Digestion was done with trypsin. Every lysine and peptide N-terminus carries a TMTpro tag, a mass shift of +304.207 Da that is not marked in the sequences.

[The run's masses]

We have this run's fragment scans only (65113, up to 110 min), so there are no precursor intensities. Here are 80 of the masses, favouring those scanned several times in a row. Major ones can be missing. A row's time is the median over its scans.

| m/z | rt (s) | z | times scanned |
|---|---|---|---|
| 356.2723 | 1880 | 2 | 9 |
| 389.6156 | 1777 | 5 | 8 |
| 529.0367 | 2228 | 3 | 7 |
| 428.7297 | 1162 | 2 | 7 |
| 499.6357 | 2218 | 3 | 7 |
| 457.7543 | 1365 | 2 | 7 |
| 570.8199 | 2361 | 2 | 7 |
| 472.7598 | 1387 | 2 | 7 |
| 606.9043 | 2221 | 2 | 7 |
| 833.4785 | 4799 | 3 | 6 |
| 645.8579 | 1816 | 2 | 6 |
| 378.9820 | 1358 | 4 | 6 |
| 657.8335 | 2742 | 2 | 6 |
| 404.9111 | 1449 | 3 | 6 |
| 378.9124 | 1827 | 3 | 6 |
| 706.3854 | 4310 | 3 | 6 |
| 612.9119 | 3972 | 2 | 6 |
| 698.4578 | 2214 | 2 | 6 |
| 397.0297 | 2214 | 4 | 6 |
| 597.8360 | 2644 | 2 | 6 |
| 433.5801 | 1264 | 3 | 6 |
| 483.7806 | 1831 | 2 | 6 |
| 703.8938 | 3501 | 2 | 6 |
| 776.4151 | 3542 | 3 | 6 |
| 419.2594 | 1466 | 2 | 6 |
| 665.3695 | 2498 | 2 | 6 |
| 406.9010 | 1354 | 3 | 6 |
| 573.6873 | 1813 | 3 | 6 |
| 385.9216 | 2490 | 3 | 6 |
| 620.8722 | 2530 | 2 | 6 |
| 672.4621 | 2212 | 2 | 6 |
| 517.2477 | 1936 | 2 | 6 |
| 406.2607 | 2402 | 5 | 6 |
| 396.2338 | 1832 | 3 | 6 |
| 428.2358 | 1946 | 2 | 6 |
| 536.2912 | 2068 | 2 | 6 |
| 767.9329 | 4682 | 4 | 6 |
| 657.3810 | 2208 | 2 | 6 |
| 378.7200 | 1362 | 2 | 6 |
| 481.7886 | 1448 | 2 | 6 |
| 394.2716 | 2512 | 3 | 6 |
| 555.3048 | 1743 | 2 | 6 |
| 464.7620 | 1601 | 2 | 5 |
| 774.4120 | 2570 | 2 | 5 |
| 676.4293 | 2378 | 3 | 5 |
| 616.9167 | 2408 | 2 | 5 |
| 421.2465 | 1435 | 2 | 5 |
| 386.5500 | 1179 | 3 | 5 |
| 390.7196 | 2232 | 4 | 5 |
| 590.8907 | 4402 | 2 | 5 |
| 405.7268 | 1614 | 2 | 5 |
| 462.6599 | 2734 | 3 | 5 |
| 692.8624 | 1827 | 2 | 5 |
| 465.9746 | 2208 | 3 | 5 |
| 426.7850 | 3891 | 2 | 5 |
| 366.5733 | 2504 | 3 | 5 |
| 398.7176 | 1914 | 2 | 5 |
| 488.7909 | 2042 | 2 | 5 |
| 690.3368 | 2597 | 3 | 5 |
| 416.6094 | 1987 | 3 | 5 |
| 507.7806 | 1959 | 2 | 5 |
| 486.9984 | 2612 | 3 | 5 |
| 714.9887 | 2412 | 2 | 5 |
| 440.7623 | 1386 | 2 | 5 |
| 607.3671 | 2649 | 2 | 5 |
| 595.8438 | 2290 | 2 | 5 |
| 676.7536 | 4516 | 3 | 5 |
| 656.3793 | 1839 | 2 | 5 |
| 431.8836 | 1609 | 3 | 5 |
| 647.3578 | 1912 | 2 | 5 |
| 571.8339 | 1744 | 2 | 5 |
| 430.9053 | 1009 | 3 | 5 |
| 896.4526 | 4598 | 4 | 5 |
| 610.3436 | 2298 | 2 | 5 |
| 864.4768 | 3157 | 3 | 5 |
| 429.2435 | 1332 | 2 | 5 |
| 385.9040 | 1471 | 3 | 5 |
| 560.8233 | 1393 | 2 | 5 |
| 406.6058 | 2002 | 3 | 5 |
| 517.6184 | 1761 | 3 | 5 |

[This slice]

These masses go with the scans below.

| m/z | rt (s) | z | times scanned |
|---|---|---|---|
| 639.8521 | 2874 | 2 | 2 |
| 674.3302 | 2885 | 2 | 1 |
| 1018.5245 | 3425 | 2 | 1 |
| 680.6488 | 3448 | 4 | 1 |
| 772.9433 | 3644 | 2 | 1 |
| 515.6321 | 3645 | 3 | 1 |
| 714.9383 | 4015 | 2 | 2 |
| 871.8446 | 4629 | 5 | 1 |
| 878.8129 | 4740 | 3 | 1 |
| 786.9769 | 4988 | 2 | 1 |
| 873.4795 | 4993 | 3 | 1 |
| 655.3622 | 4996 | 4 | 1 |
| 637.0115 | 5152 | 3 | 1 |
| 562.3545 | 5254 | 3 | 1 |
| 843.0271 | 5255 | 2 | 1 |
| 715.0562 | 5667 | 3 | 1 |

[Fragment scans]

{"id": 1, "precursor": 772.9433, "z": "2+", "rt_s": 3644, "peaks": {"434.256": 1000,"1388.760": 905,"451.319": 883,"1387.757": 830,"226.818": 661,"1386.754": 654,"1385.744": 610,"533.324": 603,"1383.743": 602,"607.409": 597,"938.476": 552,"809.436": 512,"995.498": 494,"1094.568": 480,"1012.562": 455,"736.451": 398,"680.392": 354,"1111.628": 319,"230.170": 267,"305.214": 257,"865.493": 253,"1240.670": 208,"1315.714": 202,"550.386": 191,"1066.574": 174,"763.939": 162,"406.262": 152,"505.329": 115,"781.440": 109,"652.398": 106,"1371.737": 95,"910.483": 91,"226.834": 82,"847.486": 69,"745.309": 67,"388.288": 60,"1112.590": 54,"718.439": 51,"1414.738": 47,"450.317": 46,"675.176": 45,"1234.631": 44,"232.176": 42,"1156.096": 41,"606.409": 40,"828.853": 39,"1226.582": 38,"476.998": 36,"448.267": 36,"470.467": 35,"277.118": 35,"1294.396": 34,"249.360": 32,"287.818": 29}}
Proposed sequence: EVFEEGVK
Chance of being right: 99%
Next best: none in contention
Peak labels: 451.319 (y1+), 550.386 (y2+), 607.409 (y3+), 736.451 (y4+), 865.493 (y5+), 1012.562 (y6+), 1111.628 (y7+), 434.256 (b1+), 533.324 (b2+), 680.392 (b3+), 809.436 (b4+), 938.476 (b5+), 995.498 (b6+), 1094.568 (b7+), 718.439 (y4-H2O+), 847.486 (y5-H2O+), 406.262 (a1+), 505.329 (a2+), 652.398 (a3+), 781.440 (a4+), 910.483 (a5+), 1066.574 (a7+), 763.939 (parent-H2O++), 277.118 (internal FE), 305.214 (tag ion)

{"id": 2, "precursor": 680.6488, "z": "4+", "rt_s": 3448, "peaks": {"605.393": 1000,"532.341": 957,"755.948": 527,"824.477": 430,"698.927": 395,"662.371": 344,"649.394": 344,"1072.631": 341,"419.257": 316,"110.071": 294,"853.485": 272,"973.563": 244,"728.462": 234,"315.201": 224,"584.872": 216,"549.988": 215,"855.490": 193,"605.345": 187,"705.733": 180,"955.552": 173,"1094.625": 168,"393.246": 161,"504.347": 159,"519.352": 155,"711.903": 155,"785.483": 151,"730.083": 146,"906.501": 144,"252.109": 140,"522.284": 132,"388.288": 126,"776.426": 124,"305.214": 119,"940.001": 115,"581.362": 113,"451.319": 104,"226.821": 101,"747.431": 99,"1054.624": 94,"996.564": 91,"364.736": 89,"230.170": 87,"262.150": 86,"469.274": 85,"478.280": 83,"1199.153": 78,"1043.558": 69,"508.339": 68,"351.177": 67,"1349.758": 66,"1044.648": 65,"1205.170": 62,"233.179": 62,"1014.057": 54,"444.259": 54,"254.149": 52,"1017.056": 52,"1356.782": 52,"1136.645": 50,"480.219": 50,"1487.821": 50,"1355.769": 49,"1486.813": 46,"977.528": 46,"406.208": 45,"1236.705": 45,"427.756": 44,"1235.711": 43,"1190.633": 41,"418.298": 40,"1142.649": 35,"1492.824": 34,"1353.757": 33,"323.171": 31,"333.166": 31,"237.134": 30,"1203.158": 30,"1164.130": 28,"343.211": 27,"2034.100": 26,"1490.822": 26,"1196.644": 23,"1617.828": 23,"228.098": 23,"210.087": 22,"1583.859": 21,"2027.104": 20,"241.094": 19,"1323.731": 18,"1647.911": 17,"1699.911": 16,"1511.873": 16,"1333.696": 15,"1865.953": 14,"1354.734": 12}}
Proposed sequence: NIPVGSTVHNVEMKPGK
Chance of being right: 99%
Next best: none in contention
Peak labels: 451.319 (y1+), 508.339 (y2+), 605.393 (y3+), 519.352 (y4++), 584.872 (y5++), 649.394 (y6++), 698.927 (y7++), 755.948 (y8++), 824.477 (y9++), 549.988 (y9+++), 996.564 (y13++), 1094.625 (y15++), 730.083 (y15+++), 419.257 (b1+), 532.341 (b2+), 728.462 (b4+), 785.483 (b5+), 973.563 (b7+), 1072.631 (b8+), 605.345 (b9++), 1323.731 (b10+), 662.371 (b10++), 711.903 (b11++), 776.426 (b12++), 705.733 (b14+++), 747.431 (y8-NH3++), 1142.649 (y16-NH3++), 855.490 (b6-NH3+), 955.552 (b7-H2O+), 1054.624 (b8-H2O+), 504.347 (a2+), 237.134 (internal VH), 252.109 (internal HN), 254.149 (internal PVG), 351.177 (internal VHN), 480.219 (internal HNVE), 110.071 (immonium H), 305.214 (tag ion)

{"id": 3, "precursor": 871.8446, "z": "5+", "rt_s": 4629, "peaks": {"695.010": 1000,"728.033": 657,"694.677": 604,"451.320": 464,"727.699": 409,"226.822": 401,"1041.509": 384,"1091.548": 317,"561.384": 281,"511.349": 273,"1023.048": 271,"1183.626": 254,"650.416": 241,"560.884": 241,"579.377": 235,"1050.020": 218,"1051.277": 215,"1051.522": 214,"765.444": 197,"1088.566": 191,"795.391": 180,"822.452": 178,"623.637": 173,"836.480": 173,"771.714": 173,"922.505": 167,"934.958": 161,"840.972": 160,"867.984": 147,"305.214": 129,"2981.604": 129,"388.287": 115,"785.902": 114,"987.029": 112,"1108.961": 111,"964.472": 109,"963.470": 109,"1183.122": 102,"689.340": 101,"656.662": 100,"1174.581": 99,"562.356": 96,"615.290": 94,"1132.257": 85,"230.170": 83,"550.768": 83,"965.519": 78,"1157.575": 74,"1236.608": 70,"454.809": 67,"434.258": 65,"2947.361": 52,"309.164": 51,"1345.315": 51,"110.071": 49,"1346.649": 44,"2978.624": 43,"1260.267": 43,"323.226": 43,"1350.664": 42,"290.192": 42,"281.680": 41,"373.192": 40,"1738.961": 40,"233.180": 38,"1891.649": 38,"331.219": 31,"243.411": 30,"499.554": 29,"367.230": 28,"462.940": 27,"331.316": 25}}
Proposed sequence: ENSQEAHEAIRPSDVNVMAESLKDMEADAQK
Chance of being right: 99%
Next best: none in contention
Peak labels: 451.320 (y1+), 579.377 (y2+), 290.192 (y2++), 650.416 (y3+), 765.444 (y4+), 836.480 (y5+), 965.519 (y6+), 822.452 (y9++), 922.505 (y11++), 987.029 (y12++), 434.258 (b1+), 963.470 (b6+), 550.768 (b7++), 615.290 (b8++), 934.958 (b14++), 623.637 (b14+++), 656.662 (b15+++), 1041.509 (b16++), 694.677 (b16+++), 727.699 (b17+++), 562.356 (y2-NH3+), 281.680 (y2-NH3++), 1738.961 (y10-H2O+), 110.071 (immonium H), 305.214 (tag ion), 695.010 (b16+++ 13C), 728.033 (b17+++ 13C), 964.472 (b6+ 13C)

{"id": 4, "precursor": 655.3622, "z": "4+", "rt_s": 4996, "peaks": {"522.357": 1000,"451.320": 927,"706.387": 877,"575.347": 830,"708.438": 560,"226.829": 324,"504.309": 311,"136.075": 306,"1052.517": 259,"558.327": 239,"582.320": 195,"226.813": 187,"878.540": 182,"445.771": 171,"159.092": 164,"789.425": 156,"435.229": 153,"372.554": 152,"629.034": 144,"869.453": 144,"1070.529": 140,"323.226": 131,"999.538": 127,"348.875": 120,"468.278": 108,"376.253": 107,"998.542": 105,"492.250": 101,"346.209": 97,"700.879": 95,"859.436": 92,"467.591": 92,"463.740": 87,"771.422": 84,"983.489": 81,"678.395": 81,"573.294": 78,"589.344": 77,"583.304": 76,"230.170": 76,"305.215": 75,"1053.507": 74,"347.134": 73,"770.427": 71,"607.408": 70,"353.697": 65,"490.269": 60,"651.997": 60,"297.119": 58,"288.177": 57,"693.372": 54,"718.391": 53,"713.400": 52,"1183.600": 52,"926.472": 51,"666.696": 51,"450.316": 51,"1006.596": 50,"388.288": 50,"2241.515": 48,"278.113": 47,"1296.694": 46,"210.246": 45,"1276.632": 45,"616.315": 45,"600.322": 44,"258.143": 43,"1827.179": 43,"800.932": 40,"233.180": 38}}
Proposed sequence: AQAMYGGSLLSTQQGLWAK
Chance of being right: 99%
Next best: none in contention
Peak labels: 451.320 (y1+), 522.357 (y2+), 708.438 (y3+), 878.540 (y5+), 1006.596 (y6+), 376.253 (b1+), 504.309 (b2+), 575.347 (b3+), 706.387 (b4+), 869.453 (b5+), 926.472 (b6+), 983.489 (b7+), 1070.529 (b8+), 1183.600 (b9+), 1296.694 (b10+), 346.209 (y3-NH3++), 1052.517 (b8-H2O+), 1053.507 (b8-NH3+), 678.395 (a4+), 258.143 (internal GSL), 278.113 (internal YGG), 136.075 (immonium Y), 159.092 (immonium W), 305.215 (tag ion)

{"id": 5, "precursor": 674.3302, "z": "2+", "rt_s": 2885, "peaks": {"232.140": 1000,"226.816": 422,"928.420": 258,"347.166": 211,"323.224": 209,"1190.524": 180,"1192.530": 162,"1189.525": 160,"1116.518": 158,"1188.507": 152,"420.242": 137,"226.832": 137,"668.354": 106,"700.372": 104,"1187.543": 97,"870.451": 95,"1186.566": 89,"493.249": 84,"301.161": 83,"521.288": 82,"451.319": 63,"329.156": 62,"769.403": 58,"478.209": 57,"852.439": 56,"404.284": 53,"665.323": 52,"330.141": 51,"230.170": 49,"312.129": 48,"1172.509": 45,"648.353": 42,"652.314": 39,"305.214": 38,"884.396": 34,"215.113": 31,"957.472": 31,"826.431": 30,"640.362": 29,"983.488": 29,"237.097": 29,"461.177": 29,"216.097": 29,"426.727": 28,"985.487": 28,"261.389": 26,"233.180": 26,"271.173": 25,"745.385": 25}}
Proposed sequence: DTFTTMN(deam)GR
Chance of being right: 99%
Next best: none in contention
Peak labels: 232.140 (y2+), 347.166 (y3+), 478.209 (y4+), 928.420 (y8+), 420.242 (b1+), 521.288 (b2+), 668.354 (b3+), 769.403 (b4+), 870.451 (b5+), 1116.518 (b7+), 215.113 (y2-NH3+), 329.156 (y3-H2O+), 330.141 (y3-NH3+), 461.177 (y4-NH3+), 852.439 (b5-H2O+), 983.488 (b6-H2O+), 640.362 (a3+), 665.323 (parent-H2O++), 305.214 (tag ion)

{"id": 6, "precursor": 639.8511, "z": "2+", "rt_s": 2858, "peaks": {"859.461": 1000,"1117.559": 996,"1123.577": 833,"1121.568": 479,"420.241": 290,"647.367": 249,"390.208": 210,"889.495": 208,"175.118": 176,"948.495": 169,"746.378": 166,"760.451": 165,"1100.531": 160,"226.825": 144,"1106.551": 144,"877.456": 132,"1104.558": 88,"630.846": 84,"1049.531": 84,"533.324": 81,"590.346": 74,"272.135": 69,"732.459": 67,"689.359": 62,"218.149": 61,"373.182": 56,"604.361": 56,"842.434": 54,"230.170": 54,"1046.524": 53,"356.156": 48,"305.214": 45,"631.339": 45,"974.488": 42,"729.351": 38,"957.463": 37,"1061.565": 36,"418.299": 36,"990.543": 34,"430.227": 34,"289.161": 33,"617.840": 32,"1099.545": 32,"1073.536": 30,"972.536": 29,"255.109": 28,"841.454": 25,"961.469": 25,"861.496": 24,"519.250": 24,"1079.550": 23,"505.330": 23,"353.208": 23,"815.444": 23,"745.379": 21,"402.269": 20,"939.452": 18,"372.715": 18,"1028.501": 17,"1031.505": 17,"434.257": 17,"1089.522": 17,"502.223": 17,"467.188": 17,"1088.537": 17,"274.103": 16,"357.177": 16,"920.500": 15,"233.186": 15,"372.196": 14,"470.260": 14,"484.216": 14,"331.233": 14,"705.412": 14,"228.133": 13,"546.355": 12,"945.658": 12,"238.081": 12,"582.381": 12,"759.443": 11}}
Proposed sequence: DIGGLETNR
Chance of being right: 99%
Next best: none in contention
Peak labels: 175.118 (y1+), 289.161 (y2+), 390.208 (y3+), 519.250 (y4+), 689.359 (y6+), 746.378 (y7+), 859.461 (y8+), 420.241 (b1+), 533.324 (b2+), 590.346 (b3+), 647.367 (b4+), 760.451 (b5+), 889.495 (b6+), 990.543 (b7+), 272.135 (y2-NH3+), 372.196 (y3-H2O+), 373.182 (y3-NH3+), 502.223 (y4-NH3+), 729.351 (y7-NH3+), 841.454 (y8-H2O+), 842.434 (y8-NH3+), 972.536 (b7-H2O+), 505.330 (a2+), 732.459 (a5+), 861.496 (a6+), 630.846 (parent-H2O++), 631.339 (parent-NH3++), 228.133 (internal IGG), 357.177 (internal GGLE), 305.214 (tag ion)

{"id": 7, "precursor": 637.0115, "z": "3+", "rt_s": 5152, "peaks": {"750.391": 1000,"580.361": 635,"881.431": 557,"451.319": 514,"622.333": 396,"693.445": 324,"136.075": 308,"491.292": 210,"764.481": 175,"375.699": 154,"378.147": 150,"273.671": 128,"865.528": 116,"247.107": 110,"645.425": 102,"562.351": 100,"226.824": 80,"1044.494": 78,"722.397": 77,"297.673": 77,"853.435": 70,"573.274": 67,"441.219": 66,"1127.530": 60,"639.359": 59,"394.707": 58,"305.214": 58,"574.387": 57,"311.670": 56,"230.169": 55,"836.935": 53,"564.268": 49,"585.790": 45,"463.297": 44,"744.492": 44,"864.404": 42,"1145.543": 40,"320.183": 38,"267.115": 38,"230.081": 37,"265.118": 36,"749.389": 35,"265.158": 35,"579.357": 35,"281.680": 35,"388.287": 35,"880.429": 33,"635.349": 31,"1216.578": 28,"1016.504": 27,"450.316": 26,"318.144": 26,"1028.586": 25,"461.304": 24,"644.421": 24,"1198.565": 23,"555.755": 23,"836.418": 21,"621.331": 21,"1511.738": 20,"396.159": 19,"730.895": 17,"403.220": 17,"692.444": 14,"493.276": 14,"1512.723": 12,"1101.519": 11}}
Proposed sequence: WMQMYTALEK
Chance of being right: 99%
Next best: none in contention
Peak labels: 451.319 (y1+), 580.361 (y2+), 693.445 (y3+), 764.481 (y4+), 865.528 (y5+), 1028.586 (y6+), 491.292 (b1+), 622.333 (b2+), 750.391 (b3+), 881.431 (b4+), 1044.494 (b5+), 1145.543 (b6+), 1216.578 (b7+), 562.351 (y2-H2O+), 281.680 (y2-H2O++), 635.349 (y8-H2O++), 864.404 (b4-NH3+), 1127.530 (b6-H2O+), 1198.565 (b7-H2O+), 463.297 (a1+), 722.397 (a3+), 853.435 (a4+), 1016.504 (a5+), 247.107 (internal YT-H2O), 265.118 (internal YT), 378.147 (internal MYT-H2O), 396.159 (internal MYT), 136.075 (immonium Y), 305.214 (tag ion)

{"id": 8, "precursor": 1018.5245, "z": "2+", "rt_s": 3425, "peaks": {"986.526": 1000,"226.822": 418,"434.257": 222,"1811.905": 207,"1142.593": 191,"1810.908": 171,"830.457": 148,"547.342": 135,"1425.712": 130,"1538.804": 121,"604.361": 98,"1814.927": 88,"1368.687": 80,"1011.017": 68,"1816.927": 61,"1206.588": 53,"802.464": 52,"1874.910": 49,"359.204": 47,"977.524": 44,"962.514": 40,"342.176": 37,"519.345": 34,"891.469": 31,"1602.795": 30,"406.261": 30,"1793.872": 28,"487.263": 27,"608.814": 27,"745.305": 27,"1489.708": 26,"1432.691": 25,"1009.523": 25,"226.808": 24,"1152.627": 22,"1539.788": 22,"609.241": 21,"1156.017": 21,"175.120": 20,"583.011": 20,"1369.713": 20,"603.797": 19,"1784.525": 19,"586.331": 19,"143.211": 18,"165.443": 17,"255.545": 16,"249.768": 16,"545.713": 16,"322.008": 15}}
Proposed sequence: ELGPEPM(ox)AAAYVQPSR
Chance of being right: 99%
Next best: none in contention
Peak labels: 175.120 (y1+), 359.204 (y3+), 487.263 (y4+), 586.331 (y5+), 891.469 (y8+), 962.514 (y9+), 1206.588 (y11+), 603.797 (y11++), 1432.691 (y13+), 1489.708 (y14+), 1602.795 (y15+), 434.257 (b1+), 547.342 (b2+), 604.361 (b3+), 830.457 (b5+), 342.176 (y3-NH3+), 1142.593 (y11-CH4SO+), 1368.687 (y13-CH4SO+), 1425.712 (y14-CH4SO+), 1538.804 (y15-CH4SO+), 1152.627 (b9-CH4SO+), 406.261 (a1+), 519.345 (a2+), 802.464 (a5+), 986.526 (parent-CH4SO++), 1009.523 (parent-H2O++)

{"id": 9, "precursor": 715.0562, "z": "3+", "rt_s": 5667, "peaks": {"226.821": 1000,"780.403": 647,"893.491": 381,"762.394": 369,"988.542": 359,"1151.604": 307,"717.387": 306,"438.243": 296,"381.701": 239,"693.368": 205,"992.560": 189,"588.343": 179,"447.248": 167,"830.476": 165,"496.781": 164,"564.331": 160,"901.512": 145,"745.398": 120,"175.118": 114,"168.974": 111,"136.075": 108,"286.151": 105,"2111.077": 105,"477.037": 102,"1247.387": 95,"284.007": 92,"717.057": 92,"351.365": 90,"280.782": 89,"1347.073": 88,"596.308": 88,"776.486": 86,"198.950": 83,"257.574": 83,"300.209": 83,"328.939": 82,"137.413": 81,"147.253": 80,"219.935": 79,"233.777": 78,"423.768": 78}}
Proposed sequence: STAESIVYSALETLAQR
Chance of being right: 99%
Next best: none in contention
Peak labels: 175.118 (y1+), 588.343 (y5+), 717.387 (y6+), 830.476 (y7+), 901.512 (y8+), 988.542 (y9+), 1151.604 (y10+), 564.331 (b3+), 693.368 (b4+), 780.403 (b5+), 893.491 (b6+), 992.560 (b7+), 286.151 (y2-NH3+), 762.394 (b5-H2O+), 136.075 (immonium Y)

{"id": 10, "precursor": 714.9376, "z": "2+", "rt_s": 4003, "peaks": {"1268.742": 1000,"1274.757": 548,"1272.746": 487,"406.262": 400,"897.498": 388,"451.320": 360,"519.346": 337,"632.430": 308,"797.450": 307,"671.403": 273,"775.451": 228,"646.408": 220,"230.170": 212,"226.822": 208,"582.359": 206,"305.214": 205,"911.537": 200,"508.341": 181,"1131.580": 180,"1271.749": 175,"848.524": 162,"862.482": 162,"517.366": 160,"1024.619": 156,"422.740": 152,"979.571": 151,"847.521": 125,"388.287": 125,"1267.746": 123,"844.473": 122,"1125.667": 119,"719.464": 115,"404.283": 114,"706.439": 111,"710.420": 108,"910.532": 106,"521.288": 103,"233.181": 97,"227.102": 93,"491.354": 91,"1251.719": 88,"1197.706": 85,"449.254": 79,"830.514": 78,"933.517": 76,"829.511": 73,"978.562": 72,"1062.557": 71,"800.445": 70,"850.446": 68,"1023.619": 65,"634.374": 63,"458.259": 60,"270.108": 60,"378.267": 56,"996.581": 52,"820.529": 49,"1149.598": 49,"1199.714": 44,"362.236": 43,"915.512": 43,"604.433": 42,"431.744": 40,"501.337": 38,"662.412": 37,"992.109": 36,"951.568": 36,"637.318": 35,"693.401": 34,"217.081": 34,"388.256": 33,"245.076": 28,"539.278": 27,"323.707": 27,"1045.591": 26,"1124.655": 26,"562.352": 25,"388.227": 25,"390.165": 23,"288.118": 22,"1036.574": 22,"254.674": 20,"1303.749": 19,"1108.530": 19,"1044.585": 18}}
Proposed sequence: TILSQMK
Chance of being right: 99%
Next best: none in contention
Peak labels: 451.320 (y1+), 582.359 (y2+), 710.420 (y3+), 797.450 (y4+), 910.532 (y5+), 1023.619 (y6+), 406.262 (b1+), 519.346 (b2+), 632.430 (b3+), 719.464 (b4+), 847.521 (b5+), 978.562 (b6+), 501.337 (b2-H2O+), 829.511 (b5-H2O+), 378.267 (a1+), 491.354 (a2+), 604.433 (a3+), 305.214 (tag ion), 830.514 (b5-H2O+ 13C)

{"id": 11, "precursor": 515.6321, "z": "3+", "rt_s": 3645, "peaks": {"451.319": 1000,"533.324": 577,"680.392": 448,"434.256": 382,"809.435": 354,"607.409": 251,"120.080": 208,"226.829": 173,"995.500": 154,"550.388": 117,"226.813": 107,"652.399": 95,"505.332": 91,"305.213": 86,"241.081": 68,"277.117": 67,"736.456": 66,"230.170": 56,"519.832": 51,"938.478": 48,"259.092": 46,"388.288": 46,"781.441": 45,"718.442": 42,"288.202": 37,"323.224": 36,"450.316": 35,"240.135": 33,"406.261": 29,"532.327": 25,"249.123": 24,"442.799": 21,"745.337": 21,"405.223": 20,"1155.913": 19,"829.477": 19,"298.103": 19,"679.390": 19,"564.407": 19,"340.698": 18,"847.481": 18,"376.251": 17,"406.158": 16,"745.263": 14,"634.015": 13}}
Same neutral mass as scan 1, in a different charge state and at about the same time. Shared peaks include that scan's b3+, b4+, b5+, b6+, y1+, y2+, y3+ and y4+.
Proposed sequence: EVFEEGVK
Chance of being right: 99%
Next best: none in contention
Peak labels: 451.319 (y1+), 550.388 (y2+), 607.409 (y3+), 736.456 (y4+), 434.256 (b1+), 533.324 (b2+), 680.392 (b3+), 809.435 (b4+), 938.478 (b5+), 995.500 (b6+), 718.442 (y4-H2O+), 847.481 (y5-H2O+), 406.261 (a1+), 505.332 (a2+), 652.399 (a3+), 781.441 (a4+), 241.081 (internal EE-H2O), 249.123 (internal FE-CO), 259.092 (internal EE), 277.117 (internal FE), 406.158 (internal FEE), 120.080 (immonium F), 305.213 (tag ion)

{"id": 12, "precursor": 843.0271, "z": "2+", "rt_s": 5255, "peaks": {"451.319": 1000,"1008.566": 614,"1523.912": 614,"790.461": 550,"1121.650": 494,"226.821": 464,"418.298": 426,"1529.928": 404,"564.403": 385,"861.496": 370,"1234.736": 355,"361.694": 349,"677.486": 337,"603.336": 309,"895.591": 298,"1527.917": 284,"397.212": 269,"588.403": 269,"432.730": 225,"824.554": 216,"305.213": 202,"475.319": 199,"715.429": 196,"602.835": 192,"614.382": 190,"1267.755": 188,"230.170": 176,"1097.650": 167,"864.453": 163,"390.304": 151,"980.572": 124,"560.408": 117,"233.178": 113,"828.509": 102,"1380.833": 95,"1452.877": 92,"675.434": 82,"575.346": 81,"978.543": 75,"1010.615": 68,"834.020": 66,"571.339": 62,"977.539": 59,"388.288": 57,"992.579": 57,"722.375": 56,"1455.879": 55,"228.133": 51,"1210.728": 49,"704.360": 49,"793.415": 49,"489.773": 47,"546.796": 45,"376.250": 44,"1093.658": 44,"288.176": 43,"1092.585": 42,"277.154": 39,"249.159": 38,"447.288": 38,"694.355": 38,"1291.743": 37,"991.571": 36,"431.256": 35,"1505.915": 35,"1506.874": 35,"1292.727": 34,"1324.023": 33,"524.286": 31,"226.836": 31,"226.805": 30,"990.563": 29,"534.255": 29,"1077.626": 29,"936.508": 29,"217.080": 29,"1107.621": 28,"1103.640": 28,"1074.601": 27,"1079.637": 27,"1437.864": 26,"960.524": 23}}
Proposed sequence: LGLSDAFLIK
Chance of being right: 99%
Next best: none in contention
Peak labels: 451.319 (y1+), 564.403 (y2+), 677.486 (y3+), 824.554 (y4+), 895.591 (y5+), 1010.615 (y6+), 1097.650 (y7+), 1210.728 (y8+), 1267.755 (y9+), 418.298 (b1+), 475.319 (b2+), 588.403 (b3+), 675.434 (b4+), 790.461 (b5+), 861.496 (b6+), 1008.566 (b7+), 1121.650 (b8+), 1234.736 (b9+), 1079.637 (y7-H2O+), 990.563 (b7-H2O+), 1103.640 (b8-H2O+), 390.304 (a1+), 560.408 (a3+), 980.572 (a7+), 1093.658 (a8+), 834.020 (parent-H2O++), 305.213 (tag ion)
Probable co-eluting peptide: AAQM(ox)AALNLSEIYLTYK (3+), giving 447.288 (b2+), 575.346 (b3+), 614.382 (y2+), 715.429 (y3+), 793.415 (b5+), 828.509 (y4+), 864.453 (b6+), 977.539 (b7+), 991.571 (y5+)

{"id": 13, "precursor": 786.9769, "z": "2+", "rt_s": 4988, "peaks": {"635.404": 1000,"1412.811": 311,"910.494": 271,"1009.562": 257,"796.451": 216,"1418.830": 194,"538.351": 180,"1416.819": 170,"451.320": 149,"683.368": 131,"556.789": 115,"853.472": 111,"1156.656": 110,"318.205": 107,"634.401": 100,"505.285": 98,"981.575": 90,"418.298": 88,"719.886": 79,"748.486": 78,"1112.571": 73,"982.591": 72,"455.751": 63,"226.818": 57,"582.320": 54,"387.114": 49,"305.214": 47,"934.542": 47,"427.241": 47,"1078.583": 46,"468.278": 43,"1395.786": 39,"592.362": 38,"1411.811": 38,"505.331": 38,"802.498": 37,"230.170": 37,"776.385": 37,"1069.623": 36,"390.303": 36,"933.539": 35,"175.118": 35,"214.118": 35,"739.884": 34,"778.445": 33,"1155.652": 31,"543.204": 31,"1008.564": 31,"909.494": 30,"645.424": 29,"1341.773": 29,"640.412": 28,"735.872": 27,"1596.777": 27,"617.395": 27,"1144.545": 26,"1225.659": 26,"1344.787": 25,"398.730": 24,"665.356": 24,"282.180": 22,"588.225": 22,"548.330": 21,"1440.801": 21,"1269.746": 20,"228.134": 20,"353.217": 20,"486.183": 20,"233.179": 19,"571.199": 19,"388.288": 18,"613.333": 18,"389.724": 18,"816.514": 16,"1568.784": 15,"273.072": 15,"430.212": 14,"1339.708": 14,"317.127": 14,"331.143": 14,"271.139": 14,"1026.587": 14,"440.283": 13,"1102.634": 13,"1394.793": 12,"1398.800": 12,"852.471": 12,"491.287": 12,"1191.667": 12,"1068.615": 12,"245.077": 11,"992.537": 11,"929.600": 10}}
Proposed sequence: LSSPIMPAIAIR
Chance of being right: 90%
Next best: none in contention
Peak labels: 175.118 (y1+), 640.412 (y6+), 1068.615 (y10+), 1155.652 (y11+), 418.298 (b1+), 505.331 (b2+), 592.362 (b3+), 802.498 (b5+), 933.539 (b6+), 390.303 (a1+), 305.214 (tag ion)

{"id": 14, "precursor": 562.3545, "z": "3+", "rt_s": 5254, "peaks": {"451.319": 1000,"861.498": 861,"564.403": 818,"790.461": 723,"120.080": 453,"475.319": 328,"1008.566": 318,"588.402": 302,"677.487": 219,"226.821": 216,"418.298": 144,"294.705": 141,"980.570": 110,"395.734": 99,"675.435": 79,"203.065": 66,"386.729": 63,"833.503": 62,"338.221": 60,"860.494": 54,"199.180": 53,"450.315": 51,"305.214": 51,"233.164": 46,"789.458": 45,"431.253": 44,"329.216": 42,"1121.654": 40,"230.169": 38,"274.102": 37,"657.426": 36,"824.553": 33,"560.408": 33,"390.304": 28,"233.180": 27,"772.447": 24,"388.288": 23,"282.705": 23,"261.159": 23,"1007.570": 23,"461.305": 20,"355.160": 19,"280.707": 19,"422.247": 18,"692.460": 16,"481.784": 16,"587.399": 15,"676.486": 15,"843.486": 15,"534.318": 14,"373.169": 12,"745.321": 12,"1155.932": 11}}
The same neutral mass as scan 12, in a different charge state and at about the same time. The peaks in common include that scan's b5+, b6+, b7+, b8+, y1+, y2+, y3+ and y4+.
Proposed sequence: LGLSDAFLIK
Chance of being right: 99%
Next best: none in contention
Peak labels: 451.319 (y1+), 564.403 (y2+), 282.705 (y2++), 677.487 (y3+), 824.553 (y4+), 418.298 (b1+), 475.319 (b2+), 588.402 (b3+), 675.435 (b4+), 790.461 (b5+), 861.498 (b6+), 1008.566 (b7+), 1121.654 (b8+), 657.426 (b4-H2O+), 772.447 (b5-H2O+), 843.486 (b6-H2O+), 390.304 (a1+), 560.408 (a3+), 833.503 (a6+), 980.570 (a7+), 203.065 (internal SD), 233.164 (internal FL-CO), 261.159 (internal FL), 274.102 (internal SDA), 373.169 (internal GLSD), 120.080 (immonium F), 305.214 (tag ion)

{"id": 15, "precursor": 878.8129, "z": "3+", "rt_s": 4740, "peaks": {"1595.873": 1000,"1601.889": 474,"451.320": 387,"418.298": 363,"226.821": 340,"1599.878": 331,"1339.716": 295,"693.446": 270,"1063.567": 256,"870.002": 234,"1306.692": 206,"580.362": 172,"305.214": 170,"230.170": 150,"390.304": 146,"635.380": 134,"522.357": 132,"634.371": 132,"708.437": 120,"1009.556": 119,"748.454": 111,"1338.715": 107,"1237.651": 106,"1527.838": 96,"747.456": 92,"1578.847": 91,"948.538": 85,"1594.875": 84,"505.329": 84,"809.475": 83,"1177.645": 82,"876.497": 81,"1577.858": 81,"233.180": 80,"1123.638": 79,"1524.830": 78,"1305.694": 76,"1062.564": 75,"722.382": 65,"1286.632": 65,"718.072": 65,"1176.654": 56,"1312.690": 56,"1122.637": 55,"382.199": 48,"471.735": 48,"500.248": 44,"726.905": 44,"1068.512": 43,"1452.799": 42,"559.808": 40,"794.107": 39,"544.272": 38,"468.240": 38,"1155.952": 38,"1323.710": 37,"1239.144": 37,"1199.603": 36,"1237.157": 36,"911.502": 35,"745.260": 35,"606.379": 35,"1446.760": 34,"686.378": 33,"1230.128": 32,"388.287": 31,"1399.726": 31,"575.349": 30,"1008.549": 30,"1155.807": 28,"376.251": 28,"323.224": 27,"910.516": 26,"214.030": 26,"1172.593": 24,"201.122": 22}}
Relative to scan 4, this peptide measures about 16.00 Da heavier. The peaks in common include scan 4's b1+, b3+, y1+, y2+ and y3+. Shifted by that mass: scan 4's b4+ to 722.382, b9+ to 1199.603, b10+ to 1312.690.
Proposed sequence: AQAM(ox)YGGSLLSTQQGLWAK
Chance of being right: 90%
Next best: none in contention
Peak labels: 451.320 (y1+), 522.357 (y2+), 708.437 (y3+), 376.251 (b1+), 575.349 (b3+), 722.382 (b4+), 1199.603 (b9+), 1312.690 (b10+), 1399.726 (b11+), 505.329 (y2-NH3+), 809.475 (y12-H2O++), 1068.512 (b8-H2O+), 305.214 (tag ion)
Probable co-eluting peptide: ISEIEADLEK (2+), giving 580.362 (y2+), 634.371 (b3+), 693.446 (y3+), 747.456 (b4+), 876.497 (b5+), 1008.549 (y6+), 1062.564 (b7+)

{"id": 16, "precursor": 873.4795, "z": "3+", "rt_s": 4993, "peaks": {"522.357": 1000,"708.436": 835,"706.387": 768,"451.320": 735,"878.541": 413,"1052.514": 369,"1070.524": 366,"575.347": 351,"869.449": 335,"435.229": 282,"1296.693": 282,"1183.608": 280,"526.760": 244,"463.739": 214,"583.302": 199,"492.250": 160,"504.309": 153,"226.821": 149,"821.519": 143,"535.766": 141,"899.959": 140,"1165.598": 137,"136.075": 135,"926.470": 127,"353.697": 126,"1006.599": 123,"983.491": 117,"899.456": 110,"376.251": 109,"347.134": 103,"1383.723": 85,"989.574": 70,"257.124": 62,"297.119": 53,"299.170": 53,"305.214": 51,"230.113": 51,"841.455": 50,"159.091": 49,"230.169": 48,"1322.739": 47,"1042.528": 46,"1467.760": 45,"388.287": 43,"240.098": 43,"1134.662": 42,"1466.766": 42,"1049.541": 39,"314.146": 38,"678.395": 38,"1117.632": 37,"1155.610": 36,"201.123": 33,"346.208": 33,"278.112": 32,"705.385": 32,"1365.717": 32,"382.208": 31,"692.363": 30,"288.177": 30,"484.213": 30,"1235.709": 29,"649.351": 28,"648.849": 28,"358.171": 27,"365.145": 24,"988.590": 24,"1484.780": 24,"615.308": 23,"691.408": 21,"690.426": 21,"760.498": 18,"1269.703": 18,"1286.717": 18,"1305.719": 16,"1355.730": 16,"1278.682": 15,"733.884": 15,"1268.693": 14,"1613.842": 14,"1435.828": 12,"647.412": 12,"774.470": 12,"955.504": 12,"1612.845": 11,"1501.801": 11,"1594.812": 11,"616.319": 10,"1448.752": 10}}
Same neutral mass as scan 4, at another charge and at about the same time. The peaks in common include that scan's b8+, b9+, b10+, y1+, y2+, y3+, y5+ and y6+.
Proposed sequence: AQAMYGGSLLSTQQGLWAK
Chance of being right: 99%
Next best: none in contention
Peak labels: 451.320 (y1+), 522.357 (y2+), 708.436 (y3+), 821.519 (y4+), 878.541 (y5+), 1006.599 (y6+), 1134.662 (y7+), 1235.709 (y8+), 1322.739 (y9+), 1435.828 (y10+), 376.251 (b1+), 504.309 (b2+), 575.347 (b3+), 706.387 (b4+), 869.449 (b5+), 926.470 (b6+), 983.491 (b7+), 1070.524 (b8+), 1183.608 (b9+), 1296.693 (b10+), 1383.723 (b11+), 1484.780 (b12+), 1612.845 (b13+), 690.426 (y3-H2O+), 691.408 (y3-NH3+), 346.208 (y3-NH3++), 989.574 (y6-NH3+), 1117.632 (y7-NH3+), 1305.719 (y9-NH3+), 1049.541 (y17-NH3++), 1052.514 (b8-H2O+), 1165.598 (b9-H2O+), 1278.682 (b10-H2O+), 1365.717 (b11-H2O+), 1466.766 (b12-H2O+), 1594.812 (b13-H2O+), 678.395 (a4+), 841.455 (a5+), 955.504 (a7+), 1042.528 (a8+), 1155.610 (a9+), 1268.693 (a10+), 1355.730 (a11+), 201.123 (internal SL), 230.113 (internal TQ), 257.124 (internal QQ), 278.112 (internal YGG), 299.170 (internal QGL), 314.146 (internal QQG), 358.171 (internal TQQ), 365.145 (internal YGGS), 136.075 (immonium Y), 159.091 (immonium W), 305.214 (tag ion), 1269.703 (a10+ 13C), 1467.760 (b12-H2O+ 13C), 1613.842 (b13+ 13C)

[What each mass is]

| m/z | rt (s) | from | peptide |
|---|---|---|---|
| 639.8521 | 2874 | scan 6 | DIGGLETNR |
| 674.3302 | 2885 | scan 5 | DTFTTMN(deam)GR |
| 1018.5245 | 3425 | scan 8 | ELGPEPM(ox)AAAYVQPSR |
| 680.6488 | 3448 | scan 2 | NIPVGSTVHNVEMKPGK |
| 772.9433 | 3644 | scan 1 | EVFEEGVK |
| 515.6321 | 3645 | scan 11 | EVFEEGVK |
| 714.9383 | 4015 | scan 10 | TILSQMK |
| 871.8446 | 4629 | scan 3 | ENSQEAHEAIRPSDVNVMAESLKDMEADAQK |
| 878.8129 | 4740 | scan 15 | AQAM(ox)YGGSLLSTQQGLWAK |
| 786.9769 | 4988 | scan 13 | LSSPIMPAIAIR |
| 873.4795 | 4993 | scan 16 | AQAMYGGSLLSTQQGLWAK |
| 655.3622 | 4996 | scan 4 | AQAMYGGSLLSTQQGLWAK |
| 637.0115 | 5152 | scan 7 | WMQMYTALEK |
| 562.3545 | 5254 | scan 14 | LGLSDAFLIK |
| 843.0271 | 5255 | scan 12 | LGLSDAFLIK |
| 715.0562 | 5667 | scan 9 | STAESIVYSALETLAQR |